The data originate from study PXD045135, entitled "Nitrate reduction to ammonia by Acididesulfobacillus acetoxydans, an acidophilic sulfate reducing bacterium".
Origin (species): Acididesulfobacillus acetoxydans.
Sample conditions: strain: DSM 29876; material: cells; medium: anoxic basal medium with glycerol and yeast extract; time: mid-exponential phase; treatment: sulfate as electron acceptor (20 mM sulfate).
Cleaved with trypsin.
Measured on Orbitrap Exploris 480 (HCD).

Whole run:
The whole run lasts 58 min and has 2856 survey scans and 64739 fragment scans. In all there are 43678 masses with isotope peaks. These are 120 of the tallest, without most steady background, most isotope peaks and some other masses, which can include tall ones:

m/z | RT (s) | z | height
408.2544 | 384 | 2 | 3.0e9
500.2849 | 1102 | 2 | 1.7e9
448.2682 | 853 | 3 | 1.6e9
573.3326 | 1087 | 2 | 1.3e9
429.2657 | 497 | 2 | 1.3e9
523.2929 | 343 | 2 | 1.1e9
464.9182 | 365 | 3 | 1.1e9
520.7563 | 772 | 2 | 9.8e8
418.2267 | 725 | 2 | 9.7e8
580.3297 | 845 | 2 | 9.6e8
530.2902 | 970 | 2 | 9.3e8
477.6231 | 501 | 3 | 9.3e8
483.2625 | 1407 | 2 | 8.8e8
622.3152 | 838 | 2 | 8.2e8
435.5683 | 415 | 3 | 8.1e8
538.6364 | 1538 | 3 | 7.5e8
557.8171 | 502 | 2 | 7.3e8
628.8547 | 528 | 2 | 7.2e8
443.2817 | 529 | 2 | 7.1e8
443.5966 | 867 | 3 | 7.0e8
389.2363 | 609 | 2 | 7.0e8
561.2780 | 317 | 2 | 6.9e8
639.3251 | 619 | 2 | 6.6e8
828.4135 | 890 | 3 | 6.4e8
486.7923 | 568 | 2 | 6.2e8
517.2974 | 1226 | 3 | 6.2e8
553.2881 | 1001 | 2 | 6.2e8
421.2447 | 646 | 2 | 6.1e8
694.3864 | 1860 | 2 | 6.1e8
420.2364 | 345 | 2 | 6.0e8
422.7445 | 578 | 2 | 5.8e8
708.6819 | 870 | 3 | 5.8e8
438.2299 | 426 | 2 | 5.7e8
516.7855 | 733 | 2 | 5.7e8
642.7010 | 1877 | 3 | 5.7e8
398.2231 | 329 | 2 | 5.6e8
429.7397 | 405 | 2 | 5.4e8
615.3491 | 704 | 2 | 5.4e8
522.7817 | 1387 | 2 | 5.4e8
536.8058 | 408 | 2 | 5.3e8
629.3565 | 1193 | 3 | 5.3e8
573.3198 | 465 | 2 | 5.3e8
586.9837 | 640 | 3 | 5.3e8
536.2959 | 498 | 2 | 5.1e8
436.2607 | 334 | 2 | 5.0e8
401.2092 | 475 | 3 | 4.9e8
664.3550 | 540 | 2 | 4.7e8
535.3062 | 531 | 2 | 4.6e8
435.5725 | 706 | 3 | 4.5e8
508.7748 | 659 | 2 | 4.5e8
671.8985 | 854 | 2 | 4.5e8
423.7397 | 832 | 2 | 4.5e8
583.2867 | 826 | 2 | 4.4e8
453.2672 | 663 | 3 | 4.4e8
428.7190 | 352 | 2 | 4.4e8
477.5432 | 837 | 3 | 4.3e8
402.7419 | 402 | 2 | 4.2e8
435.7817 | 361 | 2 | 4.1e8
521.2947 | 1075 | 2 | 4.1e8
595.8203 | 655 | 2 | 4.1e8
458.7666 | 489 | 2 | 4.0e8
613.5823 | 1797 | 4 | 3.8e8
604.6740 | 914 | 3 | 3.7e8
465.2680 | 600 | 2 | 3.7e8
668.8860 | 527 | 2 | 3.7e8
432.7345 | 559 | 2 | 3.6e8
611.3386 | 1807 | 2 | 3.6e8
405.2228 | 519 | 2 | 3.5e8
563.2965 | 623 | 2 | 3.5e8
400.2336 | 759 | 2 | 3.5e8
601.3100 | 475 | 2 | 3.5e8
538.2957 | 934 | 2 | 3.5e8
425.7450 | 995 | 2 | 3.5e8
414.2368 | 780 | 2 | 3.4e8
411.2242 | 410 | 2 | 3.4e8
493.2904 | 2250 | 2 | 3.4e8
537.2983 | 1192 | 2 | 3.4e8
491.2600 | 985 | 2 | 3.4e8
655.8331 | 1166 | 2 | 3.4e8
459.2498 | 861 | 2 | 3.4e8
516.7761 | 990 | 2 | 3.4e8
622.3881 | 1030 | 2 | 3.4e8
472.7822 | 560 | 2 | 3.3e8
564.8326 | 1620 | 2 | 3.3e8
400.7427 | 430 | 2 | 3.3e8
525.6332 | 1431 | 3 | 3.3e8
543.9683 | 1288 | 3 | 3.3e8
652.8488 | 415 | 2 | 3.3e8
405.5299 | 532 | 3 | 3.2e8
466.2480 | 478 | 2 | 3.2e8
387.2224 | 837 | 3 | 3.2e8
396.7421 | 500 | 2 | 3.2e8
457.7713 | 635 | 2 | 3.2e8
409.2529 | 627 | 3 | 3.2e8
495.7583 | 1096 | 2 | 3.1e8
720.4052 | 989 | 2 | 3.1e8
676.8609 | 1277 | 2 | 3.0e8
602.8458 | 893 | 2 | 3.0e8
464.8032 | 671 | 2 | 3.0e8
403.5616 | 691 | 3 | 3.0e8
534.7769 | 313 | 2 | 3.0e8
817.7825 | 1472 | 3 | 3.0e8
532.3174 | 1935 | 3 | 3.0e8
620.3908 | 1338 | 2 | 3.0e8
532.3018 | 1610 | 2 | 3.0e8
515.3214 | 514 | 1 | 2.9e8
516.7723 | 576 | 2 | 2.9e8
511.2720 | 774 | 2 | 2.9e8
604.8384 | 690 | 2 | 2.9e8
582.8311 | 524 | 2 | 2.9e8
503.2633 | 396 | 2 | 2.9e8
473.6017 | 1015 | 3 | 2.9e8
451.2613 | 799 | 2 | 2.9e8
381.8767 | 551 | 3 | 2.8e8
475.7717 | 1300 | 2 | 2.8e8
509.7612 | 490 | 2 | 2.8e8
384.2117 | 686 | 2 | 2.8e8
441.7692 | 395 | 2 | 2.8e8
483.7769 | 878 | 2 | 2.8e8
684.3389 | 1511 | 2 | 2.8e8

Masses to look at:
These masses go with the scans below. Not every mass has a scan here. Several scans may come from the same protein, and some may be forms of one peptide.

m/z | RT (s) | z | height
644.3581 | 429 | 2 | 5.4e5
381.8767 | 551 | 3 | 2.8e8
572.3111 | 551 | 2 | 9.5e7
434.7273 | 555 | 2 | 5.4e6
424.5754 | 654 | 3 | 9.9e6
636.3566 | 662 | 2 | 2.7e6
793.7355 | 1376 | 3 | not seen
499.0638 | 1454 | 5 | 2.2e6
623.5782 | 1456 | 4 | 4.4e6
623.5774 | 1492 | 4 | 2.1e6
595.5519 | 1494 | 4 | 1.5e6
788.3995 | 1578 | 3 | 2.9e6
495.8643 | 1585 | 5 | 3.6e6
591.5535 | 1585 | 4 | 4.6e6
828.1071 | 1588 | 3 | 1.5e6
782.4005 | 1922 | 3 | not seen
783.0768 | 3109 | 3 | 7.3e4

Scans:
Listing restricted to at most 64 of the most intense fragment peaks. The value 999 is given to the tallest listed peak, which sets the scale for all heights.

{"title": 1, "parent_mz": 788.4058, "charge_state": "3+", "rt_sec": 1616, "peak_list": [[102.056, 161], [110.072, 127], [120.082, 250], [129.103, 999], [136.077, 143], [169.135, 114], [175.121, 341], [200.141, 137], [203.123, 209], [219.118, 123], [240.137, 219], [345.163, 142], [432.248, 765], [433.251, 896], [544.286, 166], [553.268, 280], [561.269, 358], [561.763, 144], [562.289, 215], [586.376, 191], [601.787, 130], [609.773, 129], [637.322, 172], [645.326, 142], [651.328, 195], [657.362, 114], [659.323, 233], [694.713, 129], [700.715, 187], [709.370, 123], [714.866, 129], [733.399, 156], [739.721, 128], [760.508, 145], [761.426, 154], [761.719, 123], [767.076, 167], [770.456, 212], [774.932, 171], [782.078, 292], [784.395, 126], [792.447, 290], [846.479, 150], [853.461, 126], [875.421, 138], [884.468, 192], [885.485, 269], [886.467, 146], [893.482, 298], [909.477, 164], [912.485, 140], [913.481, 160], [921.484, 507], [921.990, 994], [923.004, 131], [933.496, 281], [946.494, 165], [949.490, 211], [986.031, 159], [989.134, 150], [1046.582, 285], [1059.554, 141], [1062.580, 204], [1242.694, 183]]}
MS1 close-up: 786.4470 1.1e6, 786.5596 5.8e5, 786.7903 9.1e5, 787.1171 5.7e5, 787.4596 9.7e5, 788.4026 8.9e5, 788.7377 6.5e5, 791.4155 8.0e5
Annotation: 175.12 -> y1 +R; 586.38 -> y6; 733.40 -> y7 +M(+15.99); 949.49 -> y9 +SE; 1062.58 -> y10 +L; 345.16 -> b3 +MVN; 553.27 -> b10²⁺; 601.79 -> b11²⁺ +P; 651.33 -> b12²⁺ +V; 885.49 -> y9-CH4SO; 203.12 -> a2; 767.08 -> prec-CH4SO³⁺; 102.06 -> imm(E); 110.07 -> imm(H)
Best hit: MVNIAMHGHNPVLSEM(+15.99)VVAAAR
Match confidence: favoured, 65%
Close rivals: MVNIAM(+15.99)HGHNPVLSEMVVAAAR (outside chance, 25%)

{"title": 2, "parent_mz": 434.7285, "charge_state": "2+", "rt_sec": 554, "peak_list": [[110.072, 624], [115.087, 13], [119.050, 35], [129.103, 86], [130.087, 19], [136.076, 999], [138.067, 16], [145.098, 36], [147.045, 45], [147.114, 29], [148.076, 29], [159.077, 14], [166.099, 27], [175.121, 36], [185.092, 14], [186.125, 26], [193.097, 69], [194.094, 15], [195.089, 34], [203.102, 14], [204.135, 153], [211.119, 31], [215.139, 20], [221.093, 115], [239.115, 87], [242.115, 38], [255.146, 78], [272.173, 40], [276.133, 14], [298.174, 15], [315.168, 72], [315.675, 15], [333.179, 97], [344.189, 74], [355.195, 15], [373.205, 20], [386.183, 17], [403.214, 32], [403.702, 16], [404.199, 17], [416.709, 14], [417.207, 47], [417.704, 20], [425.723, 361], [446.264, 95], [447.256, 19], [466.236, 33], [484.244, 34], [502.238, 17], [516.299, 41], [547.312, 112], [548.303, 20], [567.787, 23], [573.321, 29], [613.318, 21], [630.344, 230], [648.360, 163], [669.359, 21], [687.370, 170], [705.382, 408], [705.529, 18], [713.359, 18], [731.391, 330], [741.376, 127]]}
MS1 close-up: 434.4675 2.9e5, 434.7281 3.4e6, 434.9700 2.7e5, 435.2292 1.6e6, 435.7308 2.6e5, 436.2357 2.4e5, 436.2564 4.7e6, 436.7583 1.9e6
Annotation: 175.12 -> y1 +R; 272.17 -> y2 +P; 403.21 -> y3 +M; 516.30 -> y4 +I; 630.34 -> y5 +N; 315.68 -> y5²⁺; 731.39 -> y6 +T; 239.12 -> b2 +HT; 255.15 -> y2-NH3; 386.18 -> y3-NH3; 613.32 -> y5-NH3; 211.12 -> a2; 425.72 -> prec-H2O²⁺; 110.07 -> imm(H)
Best hit: HTNIMPR
Match confidence: secure, 98%
Likely also present: YGTTLEGK [z=2] - 147.11 -> y1; 204.14 -> y2; 221.09 -> b2; 333.18 -> y3; 446.26 -> y4; 547.31 -> y5; 648.36 -> y6; 705.38 -> y7

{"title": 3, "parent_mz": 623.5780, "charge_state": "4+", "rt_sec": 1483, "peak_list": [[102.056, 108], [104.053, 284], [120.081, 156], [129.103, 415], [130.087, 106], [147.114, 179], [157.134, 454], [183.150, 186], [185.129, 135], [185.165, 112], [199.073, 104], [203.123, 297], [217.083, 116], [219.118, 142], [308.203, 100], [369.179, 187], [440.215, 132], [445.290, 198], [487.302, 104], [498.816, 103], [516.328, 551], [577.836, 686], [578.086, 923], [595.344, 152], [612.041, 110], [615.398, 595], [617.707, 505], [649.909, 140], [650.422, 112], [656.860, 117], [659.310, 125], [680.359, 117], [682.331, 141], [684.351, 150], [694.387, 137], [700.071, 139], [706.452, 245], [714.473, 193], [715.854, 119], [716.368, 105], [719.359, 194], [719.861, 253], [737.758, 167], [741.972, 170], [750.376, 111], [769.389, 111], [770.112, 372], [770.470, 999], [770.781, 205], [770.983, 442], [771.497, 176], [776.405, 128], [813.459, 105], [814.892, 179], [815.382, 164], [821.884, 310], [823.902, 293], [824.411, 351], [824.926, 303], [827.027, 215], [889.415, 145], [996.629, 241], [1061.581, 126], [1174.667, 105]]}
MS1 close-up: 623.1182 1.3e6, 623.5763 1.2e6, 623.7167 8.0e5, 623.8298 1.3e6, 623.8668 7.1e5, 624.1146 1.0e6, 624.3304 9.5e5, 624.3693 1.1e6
Annotation: 147.11 -> y1 +K; 445.29 -> y4 +AAR; 516.33 -> y5 +A; 615.40 -> y6 +V; 308.20 -> y6²⁺; 714.47 -> y7 +V; 1061.58 -> y10 +SEM; 1174.67 -> y11 +L; 716.37 -> y20³⁺; 659.31 -> b12²⁺; 715.85 -> b13²⁺ +L; 823.90 -> b15²⁺ +SE; 889.42 -> b16²⁺ +M; 129.10 -> y1-H2O; 130.09 -> y1-NH3; 750.38 -> b14-H2O²⁺; 814.89 -> b15-H2O²⁺; 815.38 -> b15-NH3²⁺; 203.12 -> a2; 102.06 -> imm(E); 104.05 -> imm(M); 824.41 -> b15²⁺ 13C
Best hit: MVNIAM(+15.99)HGHNPVLSEMVVAAARK
Match confidence: uncertain, 55%
Close rivals: M(+15.99)VNIAMHGHNPVLSEMVVAAARK (outside chance, 35%)

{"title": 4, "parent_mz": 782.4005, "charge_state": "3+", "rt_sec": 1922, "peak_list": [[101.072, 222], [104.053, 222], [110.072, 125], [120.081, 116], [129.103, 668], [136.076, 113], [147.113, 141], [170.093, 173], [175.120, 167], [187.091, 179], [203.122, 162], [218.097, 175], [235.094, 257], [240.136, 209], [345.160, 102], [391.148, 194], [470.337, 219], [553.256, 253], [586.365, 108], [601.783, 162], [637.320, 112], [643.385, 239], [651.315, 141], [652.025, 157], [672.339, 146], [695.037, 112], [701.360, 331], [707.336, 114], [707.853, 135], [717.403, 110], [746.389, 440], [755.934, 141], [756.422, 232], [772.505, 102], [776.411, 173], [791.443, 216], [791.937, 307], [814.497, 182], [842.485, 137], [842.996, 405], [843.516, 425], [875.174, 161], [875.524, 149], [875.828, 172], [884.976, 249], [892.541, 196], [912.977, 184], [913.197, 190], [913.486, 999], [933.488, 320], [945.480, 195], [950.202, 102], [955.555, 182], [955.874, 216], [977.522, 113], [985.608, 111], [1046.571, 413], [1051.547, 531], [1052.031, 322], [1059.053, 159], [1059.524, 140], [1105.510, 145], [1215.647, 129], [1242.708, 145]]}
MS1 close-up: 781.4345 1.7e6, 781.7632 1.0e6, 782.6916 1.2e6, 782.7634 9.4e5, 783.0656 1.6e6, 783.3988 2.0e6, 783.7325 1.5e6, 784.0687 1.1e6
Annotation: 175.12 -> y1 +R; 586.37 -> y6; 746.39 -> y14²⁺; 345.16 -> b3 +MVN; 1105.51 -> b10; 553.26 -> b10²⁺; 601.78 -> b11²⁺ +P; 651.32 -> b12²⁺ +V; 707.85 -> b13²⁺ +L; 203.12 -> a2; 104.05 -> imm(M); 110.07 -> imm(H)
Best hit: MVNIAMHGHNPVLS(-18.01)EM(+15.99)VVAAAR
Match confidence: outside chance, 20%
Close rivals: MVNIAMHGHNPVLSE(-18.01)M(+15.99)VVAAAR (outside chance, 20%); another sequence or form (uncertain, 60%)

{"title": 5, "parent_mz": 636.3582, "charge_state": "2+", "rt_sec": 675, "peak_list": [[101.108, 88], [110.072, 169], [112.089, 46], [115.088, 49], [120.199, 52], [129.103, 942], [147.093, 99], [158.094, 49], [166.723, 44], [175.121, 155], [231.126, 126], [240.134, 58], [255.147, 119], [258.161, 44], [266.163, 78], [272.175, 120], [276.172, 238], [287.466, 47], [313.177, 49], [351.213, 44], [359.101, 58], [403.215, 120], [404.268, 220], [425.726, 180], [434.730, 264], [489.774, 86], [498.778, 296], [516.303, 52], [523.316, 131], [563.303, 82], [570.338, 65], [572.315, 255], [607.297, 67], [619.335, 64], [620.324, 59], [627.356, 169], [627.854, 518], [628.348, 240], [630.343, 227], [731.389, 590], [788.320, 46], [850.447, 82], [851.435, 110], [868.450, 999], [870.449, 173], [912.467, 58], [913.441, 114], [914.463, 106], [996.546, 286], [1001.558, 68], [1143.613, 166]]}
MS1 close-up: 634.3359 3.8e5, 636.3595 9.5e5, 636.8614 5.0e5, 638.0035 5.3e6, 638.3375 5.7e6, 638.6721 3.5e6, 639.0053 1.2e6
Relative to scan 2, this peptide measures about 403.26 Da heavier. Recurring here: scan 2's y1, y2, y3, y4, y5 and y6.
Annotation: 175.12 -> y1 +R; 272.18 -> y2 +P; 403.22 -> y3 +M; 516.30 -> y4 +I; 630.34 -> y5 +N; 731.39 -> y6 +T; 868.45 -> y7 +H; 434.73 -> y7²⁺; 996.55 -> y8 +K; 498.78 -> y8²⁺; 1143.61 -> y9 +F; 572.32 -> y9²⁺; 276.17 -> b2 +KF; 404.27 -> b3 +K; 158.09 -> y1-NH3; 255.15 -> y2-NH3; 850.45 -> y7-H2O; 851.44 -> y7-NH3; 425.73 -> y7-H2O²⁺; 489.77 -> y8-H2O²⁺; 563.30 -> y9-H2O²⁺; 258.16 -> b2-H2O; 523.32 -> b4-H2O; 313.18 -> b5-NH3²⁺; 101.11 -> a1; 627.36 -> prec-H2O²⁺; 627.85 -> prec-NH3²⁺; 266.16 -> int KH; 110.07 -> imm(H); 112.09 -> imm(R-NH3)
Best hit: KFKHTNIMPR
Match confidence: secure, 99%

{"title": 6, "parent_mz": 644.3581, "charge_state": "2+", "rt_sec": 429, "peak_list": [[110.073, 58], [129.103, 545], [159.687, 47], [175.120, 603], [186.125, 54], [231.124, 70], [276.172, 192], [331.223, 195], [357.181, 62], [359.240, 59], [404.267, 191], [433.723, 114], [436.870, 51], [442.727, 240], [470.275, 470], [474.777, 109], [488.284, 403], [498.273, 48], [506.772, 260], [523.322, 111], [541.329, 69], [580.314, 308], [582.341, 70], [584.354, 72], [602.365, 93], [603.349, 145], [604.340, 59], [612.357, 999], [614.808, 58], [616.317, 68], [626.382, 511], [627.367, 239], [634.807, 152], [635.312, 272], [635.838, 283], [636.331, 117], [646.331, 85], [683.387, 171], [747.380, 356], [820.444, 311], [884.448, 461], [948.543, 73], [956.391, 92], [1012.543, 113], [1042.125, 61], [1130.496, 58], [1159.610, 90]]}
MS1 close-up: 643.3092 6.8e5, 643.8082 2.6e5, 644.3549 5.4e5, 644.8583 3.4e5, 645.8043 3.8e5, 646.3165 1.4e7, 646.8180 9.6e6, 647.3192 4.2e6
Compared with scan 5, this peptide measures about 16.00 Da heavier. The peaks in common include scan 5's b2, b3 and y1. Moved by the same mass, divided by the ion's charge: that scan's y5 to 646.33, y6 to 747.38, y7 to 884.45, y7²⁺ to 442.73, y8 to 1012.54.
Annotation: 175.12 -> y1 +R; 646.33 -> y5; 747.38 -> y6 +T; 884.45 -> y7 +H; 442.73 -> y7²⁺; 1012.54 -> y8 +K; 506.77 -> y8²⁺; 1159.61 -> y9 +F; 580.31 -> y9²⁺; 276.17 -> b2 +KF; 404.27 -> b3 +K; 541.33 -> b4 +H; 582.34 -> y5-CH4SO; 683.39 -> y6-CH4SO; 820.44 -> y7-CH4SO; 433.72 -> y7-H2O²⁺; 948.54 -> y8-CH4SO; 474.78 -> y8-CH4SO²⁺; 523.32 -> b4-H2O; 612.36 -> prec-CH4SO²⁺; 635.84 -> prec-NH3²⁺; 110.07 -> imm(H)
Best hit: KFKHTNIM(+15.99)PR
Match confidence: secure, 99%

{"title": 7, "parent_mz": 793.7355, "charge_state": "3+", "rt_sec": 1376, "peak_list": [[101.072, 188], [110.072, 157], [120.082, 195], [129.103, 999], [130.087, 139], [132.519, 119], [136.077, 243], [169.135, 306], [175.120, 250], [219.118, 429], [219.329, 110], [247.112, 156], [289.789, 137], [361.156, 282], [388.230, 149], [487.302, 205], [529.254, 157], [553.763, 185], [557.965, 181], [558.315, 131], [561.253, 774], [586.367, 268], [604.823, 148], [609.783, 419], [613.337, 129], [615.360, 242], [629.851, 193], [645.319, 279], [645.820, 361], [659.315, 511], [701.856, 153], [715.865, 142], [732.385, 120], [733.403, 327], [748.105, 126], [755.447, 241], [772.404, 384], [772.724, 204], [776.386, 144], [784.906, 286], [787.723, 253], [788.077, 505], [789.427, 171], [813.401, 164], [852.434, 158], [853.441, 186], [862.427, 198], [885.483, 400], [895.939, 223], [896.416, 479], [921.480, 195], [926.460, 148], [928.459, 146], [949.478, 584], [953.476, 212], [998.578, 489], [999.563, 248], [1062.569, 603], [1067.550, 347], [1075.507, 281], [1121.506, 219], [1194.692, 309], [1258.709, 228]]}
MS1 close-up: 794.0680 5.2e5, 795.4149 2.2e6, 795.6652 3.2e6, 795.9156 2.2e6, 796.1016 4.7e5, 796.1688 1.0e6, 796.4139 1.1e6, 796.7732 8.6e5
Annotation: 175.12 -> y1 +R; 388.23 -> y4 +AAA; 487.30 -> y5 +V; 586.37 -> y6 +V; 733.40 -> y7 +M(+15.99); 949.48 -> y9 +SE; 1062.57 -> y10 +L; 629.85 -> y12²⁺ +PV; 852.43 -> y16²⁺; 953.48 -> y18²⁺ +AM; 247.11 -> b2 +M(+15.99)V; 361.16 -> b3 +N; 1121.51 -> b10; 561.25 -> b10²⁺; 609.78 -> b11²⁺ +P; 659.32 -> b12²⁺ +V; 715.87 -> b13²⁺ +L; 885.48 -> y9-CH4SO; 1194.69 -> y12-CH4SO; 921.48 -> y18-CH4SO²⁺; 219.12 -> a2; 772.40 -> prec-CH4SO³⁺; 787.72 -> prec-H2O³⁺; 110.07 -> imm(H)
Best hit: M(+15.99)VNIAMHGHNPVLSEM(+15.99)VVAAAR
Match confidence: secure, 99%

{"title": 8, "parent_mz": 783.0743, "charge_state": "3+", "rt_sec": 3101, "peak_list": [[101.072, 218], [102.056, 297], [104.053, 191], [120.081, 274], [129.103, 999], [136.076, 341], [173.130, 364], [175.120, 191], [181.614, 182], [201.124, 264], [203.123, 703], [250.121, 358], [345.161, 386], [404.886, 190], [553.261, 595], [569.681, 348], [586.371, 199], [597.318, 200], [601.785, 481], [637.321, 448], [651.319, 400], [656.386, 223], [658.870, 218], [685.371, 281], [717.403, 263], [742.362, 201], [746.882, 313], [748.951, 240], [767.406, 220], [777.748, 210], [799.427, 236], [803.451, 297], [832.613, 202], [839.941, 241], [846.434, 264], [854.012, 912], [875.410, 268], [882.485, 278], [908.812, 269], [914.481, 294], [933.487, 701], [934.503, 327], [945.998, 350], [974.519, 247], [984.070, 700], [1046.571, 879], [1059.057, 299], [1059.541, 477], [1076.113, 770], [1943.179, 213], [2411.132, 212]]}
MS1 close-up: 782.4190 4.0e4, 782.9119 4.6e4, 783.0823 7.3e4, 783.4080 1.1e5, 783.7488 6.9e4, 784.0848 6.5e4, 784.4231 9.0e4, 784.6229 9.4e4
Annotation: 175.12 -> y1 +R; 586.37 -> y6; 933.49 -> y9 +SEM; 1046.57 -> y10 +L; 1059.06 -> y20²⁺; 345.16 -> b3 +MVN; 553.26 -> b10²⁺; 601.79 -> b11²⁺ +P; 651.32 -> b12²⁺ +V; 767.41 -> y15-NH3²⁺; 203.12 -> a2; 102.06 -> imm(E); 104.05 -> imm(M)
Best hit: MVNIAMHGHNPVLSEMVVAAAR
Match confidence: probable, 90%

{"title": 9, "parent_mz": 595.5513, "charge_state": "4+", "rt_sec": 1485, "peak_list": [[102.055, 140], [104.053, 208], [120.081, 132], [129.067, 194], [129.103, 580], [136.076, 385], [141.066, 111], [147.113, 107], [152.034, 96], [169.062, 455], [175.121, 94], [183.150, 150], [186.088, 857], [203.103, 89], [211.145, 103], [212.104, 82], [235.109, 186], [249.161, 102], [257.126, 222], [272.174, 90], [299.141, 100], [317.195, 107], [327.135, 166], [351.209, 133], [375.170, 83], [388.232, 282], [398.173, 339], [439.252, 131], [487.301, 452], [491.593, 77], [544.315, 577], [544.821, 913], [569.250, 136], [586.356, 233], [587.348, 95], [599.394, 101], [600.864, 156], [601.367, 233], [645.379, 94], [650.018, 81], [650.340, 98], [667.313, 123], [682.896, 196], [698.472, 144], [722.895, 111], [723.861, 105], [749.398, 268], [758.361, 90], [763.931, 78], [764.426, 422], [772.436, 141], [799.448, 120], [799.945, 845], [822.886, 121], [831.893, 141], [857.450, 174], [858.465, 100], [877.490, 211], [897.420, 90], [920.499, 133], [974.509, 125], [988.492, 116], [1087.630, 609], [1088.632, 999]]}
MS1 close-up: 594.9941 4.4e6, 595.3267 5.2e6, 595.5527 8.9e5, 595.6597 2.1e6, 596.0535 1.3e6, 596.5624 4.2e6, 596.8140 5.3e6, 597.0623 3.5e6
The same neutral mass as scan 7, at another charge, but 2 min later. A modification may sit on another residue here, which would move the fragments between the two sites. Recurring here: that scan's y1, y4 and y5.
Annotation: 175.12 -> y1 +R; 317.20 -> y3 +AA; 388.23 -> y4 +A; 487.30 -> y5 +V; 569.25 -> b10²⁺; 667.31 -> b12²⁺ +PV; 723.86 -> b13²⁺ +L; 831.89 -> b15²⁺ +SE; 897.42 -> b16²⁺ +M; 758.36 -> b14-H2O²⁺; 822.89 -> b15-H2O²⁺; 102.06 -> imm(E); 104.05 -> imm(M)
Best hit: M(+15.99)VNIAM(+15.99)HGHNPVLSEMVVAAAR
Match confidence: probable, 90%
Likely also present: GQAYYIPIKYSQVPR [z=3] - 186.09 -> b2; 257.13 -> b3; 272.17 -> y2; 749.40 -> y6; 877.49 -> y7; 1087.63 -> y9

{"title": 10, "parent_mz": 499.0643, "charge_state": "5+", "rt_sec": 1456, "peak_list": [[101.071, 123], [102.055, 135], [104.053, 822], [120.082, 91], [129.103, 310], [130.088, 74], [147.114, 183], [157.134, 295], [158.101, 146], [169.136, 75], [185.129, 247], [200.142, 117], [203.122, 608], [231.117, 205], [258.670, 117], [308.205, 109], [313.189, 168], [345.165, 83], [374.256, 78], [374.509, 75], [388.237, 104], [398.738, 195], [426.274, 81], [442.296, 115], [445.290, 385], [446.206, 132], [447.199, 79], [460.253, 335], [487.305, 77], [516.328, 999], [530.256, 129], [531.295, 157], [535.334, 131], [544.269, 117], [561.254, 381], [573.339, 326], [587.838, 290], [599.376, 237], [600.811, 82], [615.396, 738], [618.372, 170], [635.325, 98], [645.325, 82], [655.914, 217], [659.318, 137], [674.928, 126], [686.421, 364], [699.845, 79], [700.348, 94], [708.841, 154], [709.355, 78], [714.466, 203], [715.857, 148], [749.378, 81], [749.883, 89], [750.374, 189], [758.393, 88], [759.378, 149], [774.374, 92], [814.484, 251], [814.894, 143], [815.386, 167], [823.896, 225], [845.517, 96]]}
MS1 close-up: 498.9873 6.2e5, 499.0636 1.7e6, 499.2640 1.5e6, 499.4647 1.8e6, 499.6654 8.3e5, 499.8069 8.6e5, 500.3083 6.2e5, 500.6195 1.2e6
Relative to scan 7, this peptide measures about 112.10 Da heavier. Shared peaks include scan 7's b10²⁺, b12²⁺ and b13²⁺. Moved by the same mass: that scan's y7 to 845.52 (y8 here).
Annotation: 147.11 -> y1 +K; 374.26 -> y3 +AR; 445.29 -> y4 +A; 516.33 -> y5 +A; 258.67 -> y5²⁺; 615.40 -> y6 +V; 308.21 -> y6²⁺; 714.47 -> y7 +V; 845.52 -> y8 +M; 531.30 -> y10²⁺ +SE; 587.84 -> y11²⁺ +L; 231.12 -> b2 +MV; 345.17 -> b3 +N; 561.25 -> b10²⁺; 374.51 -> b10³⁺; 659.32 -> b12²⁺ +PV; 715.86 -> b13²⁺ +L; 759.38 -> b14²⁺ +S; 823.90 -> b15²⁺ +E; 129.10 -> y1-H2O; 130.09 -> y1-NH3; 749.38 -> b7-CH4SO; 750.37 -> b14-H2O²⁺; 814.89 -> b15-H2O²⁺; 815.39 -> b15-NH3²⁺; 203.12 -> a2; 102.06 -> imm(E); 104.05 -> imm(M)
Best hit: MVNIAM(+15.99)HGHNPVLSEMVVAAARK
Match confidence: secure, 98%
Likely also present: ALQILGVER [z=2] - 185.13 -> b2; 313.19 -> b3; 426.27 -> b4; 460.25 -> y4; 573.34 -> y5; 686.42 -> y6; 814.48 -> y7

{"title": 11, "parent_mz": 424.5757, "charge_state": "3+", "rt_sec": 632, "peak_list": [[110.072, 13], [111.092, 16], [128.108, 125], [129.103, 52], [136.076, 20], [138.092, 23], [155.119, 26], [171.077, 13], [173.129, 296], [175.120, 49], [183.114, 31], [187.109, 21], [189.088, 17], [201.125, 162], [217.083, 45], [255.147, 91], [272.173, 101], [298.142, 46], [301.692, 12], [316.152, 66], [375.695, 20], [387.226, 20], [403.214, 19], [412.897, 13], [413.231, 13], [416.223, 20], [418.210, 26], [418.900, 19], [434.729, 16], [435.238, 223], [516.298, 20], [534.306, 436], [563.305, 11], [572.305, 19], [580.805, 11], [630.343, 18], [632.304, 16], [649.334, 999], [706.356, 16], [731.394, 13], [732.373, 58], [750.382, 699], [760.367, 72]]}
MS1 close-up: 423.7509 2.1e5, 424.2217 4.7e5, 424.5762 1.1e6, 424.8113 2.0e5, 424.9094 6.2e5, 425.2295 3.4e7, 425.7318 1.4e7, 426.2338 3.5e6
The same neutral mass as scan 5, in a different charge state. Shared peaks include that scan's y1, y2, y3, y4, y5, y6, y7²⁺ and y9²⁺.
Annotation: 175.12 -> y1 +R; 272.17 -> y2 +P; 403.21 -> y3 +M; 516.30 -> y4 +I; 630.34 -> y5 +N; 731.39 -> y6 +T; 434.73 -> y7²⁺ +H; 572.31 -> y9²⁺ +FK; 255.15 -> y2-NH3; 563.31 -> y9-H2O²⁺; 418.90 -> prec-NH3³⁺; 110.07 -> imm(H)
Best hit: KFKHTNIMPR
Match confidence: probable, 90%
Likely also present: VTDVYPR [z=2] - 201.13 -> b2; 316.15 -> b3; 435.24 -> y3; 534.31 -> y4; 649.33 -> y5; 750.38 -> y6

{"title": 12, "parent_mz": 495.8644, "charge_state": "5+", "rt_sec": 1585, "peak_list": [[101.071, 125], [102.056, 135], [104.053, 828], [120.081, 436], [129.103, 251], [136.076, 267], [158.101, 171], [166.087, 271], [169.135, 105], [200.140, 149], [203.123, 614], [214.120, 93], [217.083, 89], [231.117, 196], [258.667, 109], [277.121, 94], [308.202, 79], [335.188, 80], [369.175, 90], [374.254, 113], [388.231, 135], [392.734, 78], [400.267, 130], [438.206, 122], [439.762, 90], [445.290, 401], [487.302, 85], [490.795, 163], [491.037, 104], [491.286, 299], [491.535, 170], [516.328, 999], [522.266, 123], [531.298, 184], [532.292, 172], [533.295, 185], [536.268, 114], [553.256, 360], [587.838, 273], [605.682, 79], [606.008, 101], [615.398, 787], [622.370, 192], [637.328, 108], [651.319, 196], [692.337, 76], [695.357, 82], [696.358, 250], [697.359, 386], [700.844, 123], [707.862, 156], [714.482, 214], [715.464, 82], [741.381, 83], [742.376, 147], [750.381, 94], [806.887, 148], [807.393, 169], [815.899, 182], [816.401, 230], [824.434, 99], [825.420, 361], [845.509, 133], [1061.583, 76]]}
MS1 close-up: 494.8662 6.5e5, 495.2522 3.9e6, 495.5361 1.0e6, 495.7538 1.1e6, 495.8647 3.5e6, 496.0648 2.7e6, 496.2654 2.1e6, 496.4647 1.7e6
Against scan 10, the neutral mass is about 16.00 Da lighter. Shared peaks include that scan's y4, y5, y5²⁺, y6, y6²⁺, y8, y10²⁺ and y11²⁺. Moved by the same mass, divided by the ion's charge: that scan's b10²⁺ to 553.26, b10³⁺ to 369.18, b12²⁺ to 651.32, b13²⁺ to 707.86, b15²⁺ to 815.90.
Annotation: 374.25 -> y3 +ARK; 445.29 -> y4 +A; 516.33 -> y5 +A; 258.67 -> y5²⁺; 615.40 -> y6 +V; 308.20 -> y6²⁺; 845.51 -> y8 +MV; 1061.58 -> y10 +SE; 531.30 -> y10²⁺; 587.84 -> y11²⁺ +L; 231.12 -> b2 +MV; 553.26 -> b10²⁺; 369.18 -> b10³⁺; 651.32 -> b12²⁺ +PV; 707.86 -> b13²⁺ +L; 815.90 -> b15²⁺ +SE; 129.10 -> y1-H2O; 742.38 -> b14-H2O²⁺; 806.89 -> b15-H2O²⁺; 807.39 -> b15-NH3²⁺; 203.12 -> a2; 214.12 -> int VN; 217.08 -> int SE; 102.06 -> imm(E); 104.05 -> imm(M); 816.40 -> b15²⁺ 13C
Best hit: MVNIAMHGHNPVLSEMVVAAARK
Match confidence: probable, 90%

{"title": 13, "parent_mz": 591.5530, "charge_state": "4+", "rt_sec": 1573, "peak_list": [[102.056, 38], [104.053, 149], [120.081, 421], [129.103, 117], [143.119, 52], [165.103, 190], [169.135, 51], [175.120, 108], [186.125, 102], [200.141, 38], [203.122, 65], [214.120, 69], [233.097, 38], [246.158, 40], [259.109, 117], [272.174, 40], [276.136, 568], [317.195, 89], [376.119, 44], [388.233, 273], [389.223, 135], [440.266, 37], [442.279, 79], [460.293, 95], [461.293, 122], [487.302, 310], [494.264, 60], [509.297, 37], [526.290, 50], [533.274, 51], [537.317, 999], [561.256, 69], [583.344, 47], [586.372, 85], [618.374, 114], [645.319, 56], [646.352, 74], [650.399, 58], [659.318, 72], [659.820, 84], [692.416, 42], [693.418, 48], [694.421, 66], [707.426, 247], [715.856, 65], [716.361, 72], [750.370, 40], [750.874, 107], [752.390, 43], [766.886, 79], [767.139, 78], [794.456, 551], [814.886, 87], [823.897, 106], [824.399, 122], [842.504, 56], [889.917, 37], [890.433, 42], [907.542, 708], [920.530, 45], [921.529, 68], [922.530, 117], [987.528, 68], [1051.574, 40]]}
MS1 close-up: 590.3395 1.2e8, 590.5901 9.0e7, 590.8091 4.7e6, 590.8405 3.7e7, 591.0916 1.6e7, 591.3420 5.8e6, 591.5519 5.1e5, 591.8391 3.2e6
Relative to scan 9, the neutral mass is about 15.99 Da lighter. Recurring here: scan 9's y1, y3, y4 and y5. Moved by the same mass, divided by the ion's charge: scan 9's b10²⁺ to 561.26, b12²⁺ to 659.32, b13²⁺ to 715.86, b15²⁺ to 823.90.
Annotation: 175.12 -> y1 +R; 246.16 -> y2 +A; 317.20 -> y3 +A; 388.23 -> y4 +A; 487.30 -> y5 +V; 586.37 -> y6 +V; 561.26 -> b10²⁺; 659.32 -> b12²⁺ +PV; 715.86 -> b13²⁺ +L; 823.90 -> b15²⁺ +SE; 750.37 -> b14-H2O²⁺; 814.89 -> b15-H2O²⁺; 203.12 -> a2; 102.06 -> imm(E); 104.05 -> imm(M); 659.82 -> b12²⁺ 13C; 716.36 -> b13²⁺ 13C; 824.40 -> b15²⁺ 13C
Best hit: MVNIAM(+15.99)HGHNPVLSEMVVAAAR
Match confidence: uncertain, 60%
Close rivals: M(+15.99)VNIAMHGHNPVLSEMVVAAAR (outside chance, 25%)
Likely also present: FQLSGIPPAPR [z=2] - 272.17 -> y2; 276.14 -> b2; 389.22 -> b3; 440.27 -> y4; 533.27 -> b5; 537.32 -> y5; 650.40 -> y6; 707.43 -> y7; 794.46 -> y8; 907.54 -> y9

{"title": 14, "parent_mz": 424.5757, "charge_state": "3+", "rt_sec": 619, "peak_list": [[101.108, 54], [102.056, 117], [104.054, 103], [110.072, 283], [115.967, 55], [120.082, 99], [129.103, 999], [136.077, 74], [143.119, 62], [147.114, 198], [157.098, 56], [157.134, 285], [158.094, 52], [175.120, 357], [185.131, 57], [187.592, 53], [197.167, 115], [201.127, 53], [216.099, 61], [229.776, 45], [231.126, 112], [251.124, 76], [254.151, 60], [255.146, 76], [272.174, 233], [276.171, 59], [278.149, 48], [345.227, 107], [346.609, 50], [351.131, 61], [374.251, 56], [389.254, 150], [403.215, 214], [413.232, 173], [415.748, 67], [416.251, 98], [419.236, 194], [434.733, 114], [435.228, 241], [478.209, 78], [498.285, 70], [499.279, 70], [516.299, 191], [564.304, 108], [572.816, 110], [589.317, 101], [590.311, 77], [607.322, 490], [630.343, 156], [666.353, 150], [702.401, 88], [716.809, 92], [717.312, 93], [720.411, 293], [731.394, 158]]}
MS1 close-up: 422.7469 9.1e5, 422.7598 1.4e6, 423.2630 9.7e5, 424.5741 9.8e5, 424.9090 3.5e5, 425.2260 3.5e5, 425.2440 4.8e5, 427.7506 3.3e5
The same precursor as scan 11 and at about the same time. Recurring here: that scan's y1, y2, y3, y4, y5, y6 and y7²⁺.
Annotation: 175.12 -> y1 +R; 272.17 -> y2 +P; 403.22 -> y3 +M; 516.30 -> y4 +I; 630.34 -> y5 +N; 731.39 -> y6 +T; 434.73 -> y7²⁺ +H; 276.17 -> b2 +KF; 158.09 -> y1-NH3; 255.15 -> y2-NH3; 101.11 -> a1; 413.23 -> int FKH; 104.05 -> imm(M); 110.07 -> imm(H); 120.08 -> imm(F)
Best hit: KFKHTNIMPR
Match confidence: secure, 99%

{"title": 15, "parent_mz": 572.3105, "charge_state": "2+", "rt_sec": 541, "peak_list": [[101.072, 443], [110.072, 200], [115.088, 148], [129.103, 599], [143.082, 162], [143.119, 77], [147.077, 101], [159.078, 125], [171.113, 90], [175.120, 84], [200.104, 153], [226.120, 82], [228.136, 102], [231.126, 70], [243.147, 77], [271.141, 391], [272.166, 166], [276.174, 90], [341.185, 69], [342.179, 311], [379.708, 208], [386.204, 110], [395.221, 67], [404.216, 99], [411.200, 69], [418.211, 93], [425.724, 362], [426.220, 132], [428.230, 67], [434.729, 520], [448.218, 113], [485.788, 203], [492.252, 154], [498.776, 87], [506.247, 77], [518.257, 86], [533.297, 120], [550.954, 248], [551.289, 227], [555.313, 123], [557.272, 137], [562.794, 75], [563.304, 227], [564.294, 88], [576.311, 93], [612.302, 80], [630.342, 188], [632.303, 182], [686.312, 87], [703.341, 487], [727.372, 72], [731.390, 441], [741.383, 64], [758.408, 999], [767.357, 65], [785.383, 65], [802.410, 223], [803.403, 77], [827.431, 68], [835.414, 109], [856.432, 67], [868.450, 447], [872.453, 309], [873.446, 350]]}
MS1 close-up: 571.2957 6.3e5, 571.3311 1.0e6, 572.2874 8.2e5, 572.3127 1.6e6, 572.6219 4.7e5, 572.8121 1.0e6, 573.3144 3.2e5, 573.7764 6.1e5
Relative to scan 5, the neutral mass is about 128.10 Da lighter. Shared peaks include scan 5's y1, y5, y6, y7, y7²⁺ and y8²⁺. Moved by the same mass: that scan's b3 to 276.17 (b2 here).
Annotation: 175.12 -> y1 +R; 630.34 -> y5; 731.39 -> y6 +T; 868.45 -> y7 +H; 434.73 -> y7²⁺; 498.78 -> y8²⁺ +K; 276.17 -> b2 +FK; 872.45 -> b7; 425.72 -> y7-H2O²⁺; 426.22 -> y7-NH3²⁺; 395.22 -> b3-H2O; 563.30 -> prec-H2O²⁺; 110.07 -> imm(H)
Best hit: FKHTNIMPR
Match confidence: secure, 99%

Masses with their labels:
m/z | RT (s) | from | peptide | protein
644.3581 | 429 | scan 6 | KFKHTNIM(+15.99)PR | Carbon monoxide dehydrogenase (A0A8S0WZ83)
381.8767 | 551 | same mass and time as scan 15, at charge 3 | FKHTNIMPR | Carbon monoxide dehydrogenase (A0A8S0WZ83)
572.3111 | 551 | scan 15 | FKHTNIMPR | Carbon monoxide dehydrogenase (A0A8S0WZ83)
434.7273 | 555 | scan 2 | HTNIMPR | Carbon monoxide dehydrogenase (A0A8S0WZ83)
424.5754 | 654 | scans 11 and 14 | KFKHTNIMPR | Carbon monoxide dehydrogenase (A0A8S0WZ83)
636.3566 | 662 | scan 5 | KFKHTNIMPR | Carbon monoxide dehydrogenase (A0A8S0WZ83)
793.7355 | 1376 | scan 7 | M(+15.99)VNIAMHGHNPVLSEM(+15.99)VVAAAR | Carbon monoxide dehydrogenase (A0A8S0WZ83)
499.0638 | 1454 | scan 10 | MVNIAM(+15.99)HGHNPVLSEMVVAAARK | Carbon monoxide dehydrogenase (A0A8S0WZ83)
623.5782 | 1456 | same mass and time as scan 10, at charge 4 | MVNIAM(+15.99)HGHNPVLSEMVVAAARK | Carbon monoxide dehydrogenase (A0A8S0WZ83)
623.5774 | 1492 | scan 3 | MVNIAM(+15.99)HGHNPVLSEMVVAAARK (site uncertain) | Carbon monoxide dehydrogenase (A0A8S0WZ83)
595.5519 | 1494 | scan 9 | M(+15.99)VNIAM(+15.99)HGHNPVLSEMVVAAAR | Carbon monoxide dehydrogenase (A0A8S0WZ83)
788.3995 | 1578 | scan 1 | MVNIAMHGHNPVLSEM(+15.99)VVAAAR (site uncertain) | Carbon monoxide dehydrogenase (A0A8S0WZ83)
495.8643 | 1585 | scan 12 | MVNIAMHGHNPVLSEMVVAAARK | Carbon monoxide dehydrogenase (A0A8S0WZ83)
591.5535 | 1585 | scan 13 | MVNIAM(+15.99)HGHNPVLSEMVVAAAR (site uncertain) | Carbon monoxide dehydrogenase (A0A8S0WZ83)
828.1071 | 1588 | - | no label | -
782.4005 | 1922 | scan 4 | MVNIAMHGHNPVLS(-18.01)EM(+15.99)VVAAAR (only a guess) | Carbon monoxide dehydrogenase (A0A8S0WZ83), if the peptide is right
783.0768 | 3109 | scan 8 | MVNIAMHGHNPVLSEMVVAAAR | Carbon monoxide dehydrogenase (A0A8S0WZ83)

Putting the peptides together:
- Scans 1, 2, 3, 5, 6, 7, 8, 9, 10, 11, 12, 13, 14 and 15: 5 peptides of Carbon monoxide dehydrogenase (DEACI_1305, A0A8S0WZ83). These scans cover residues 196-205 and 274-296 of its 672 residues. Scan 4 may belong here too.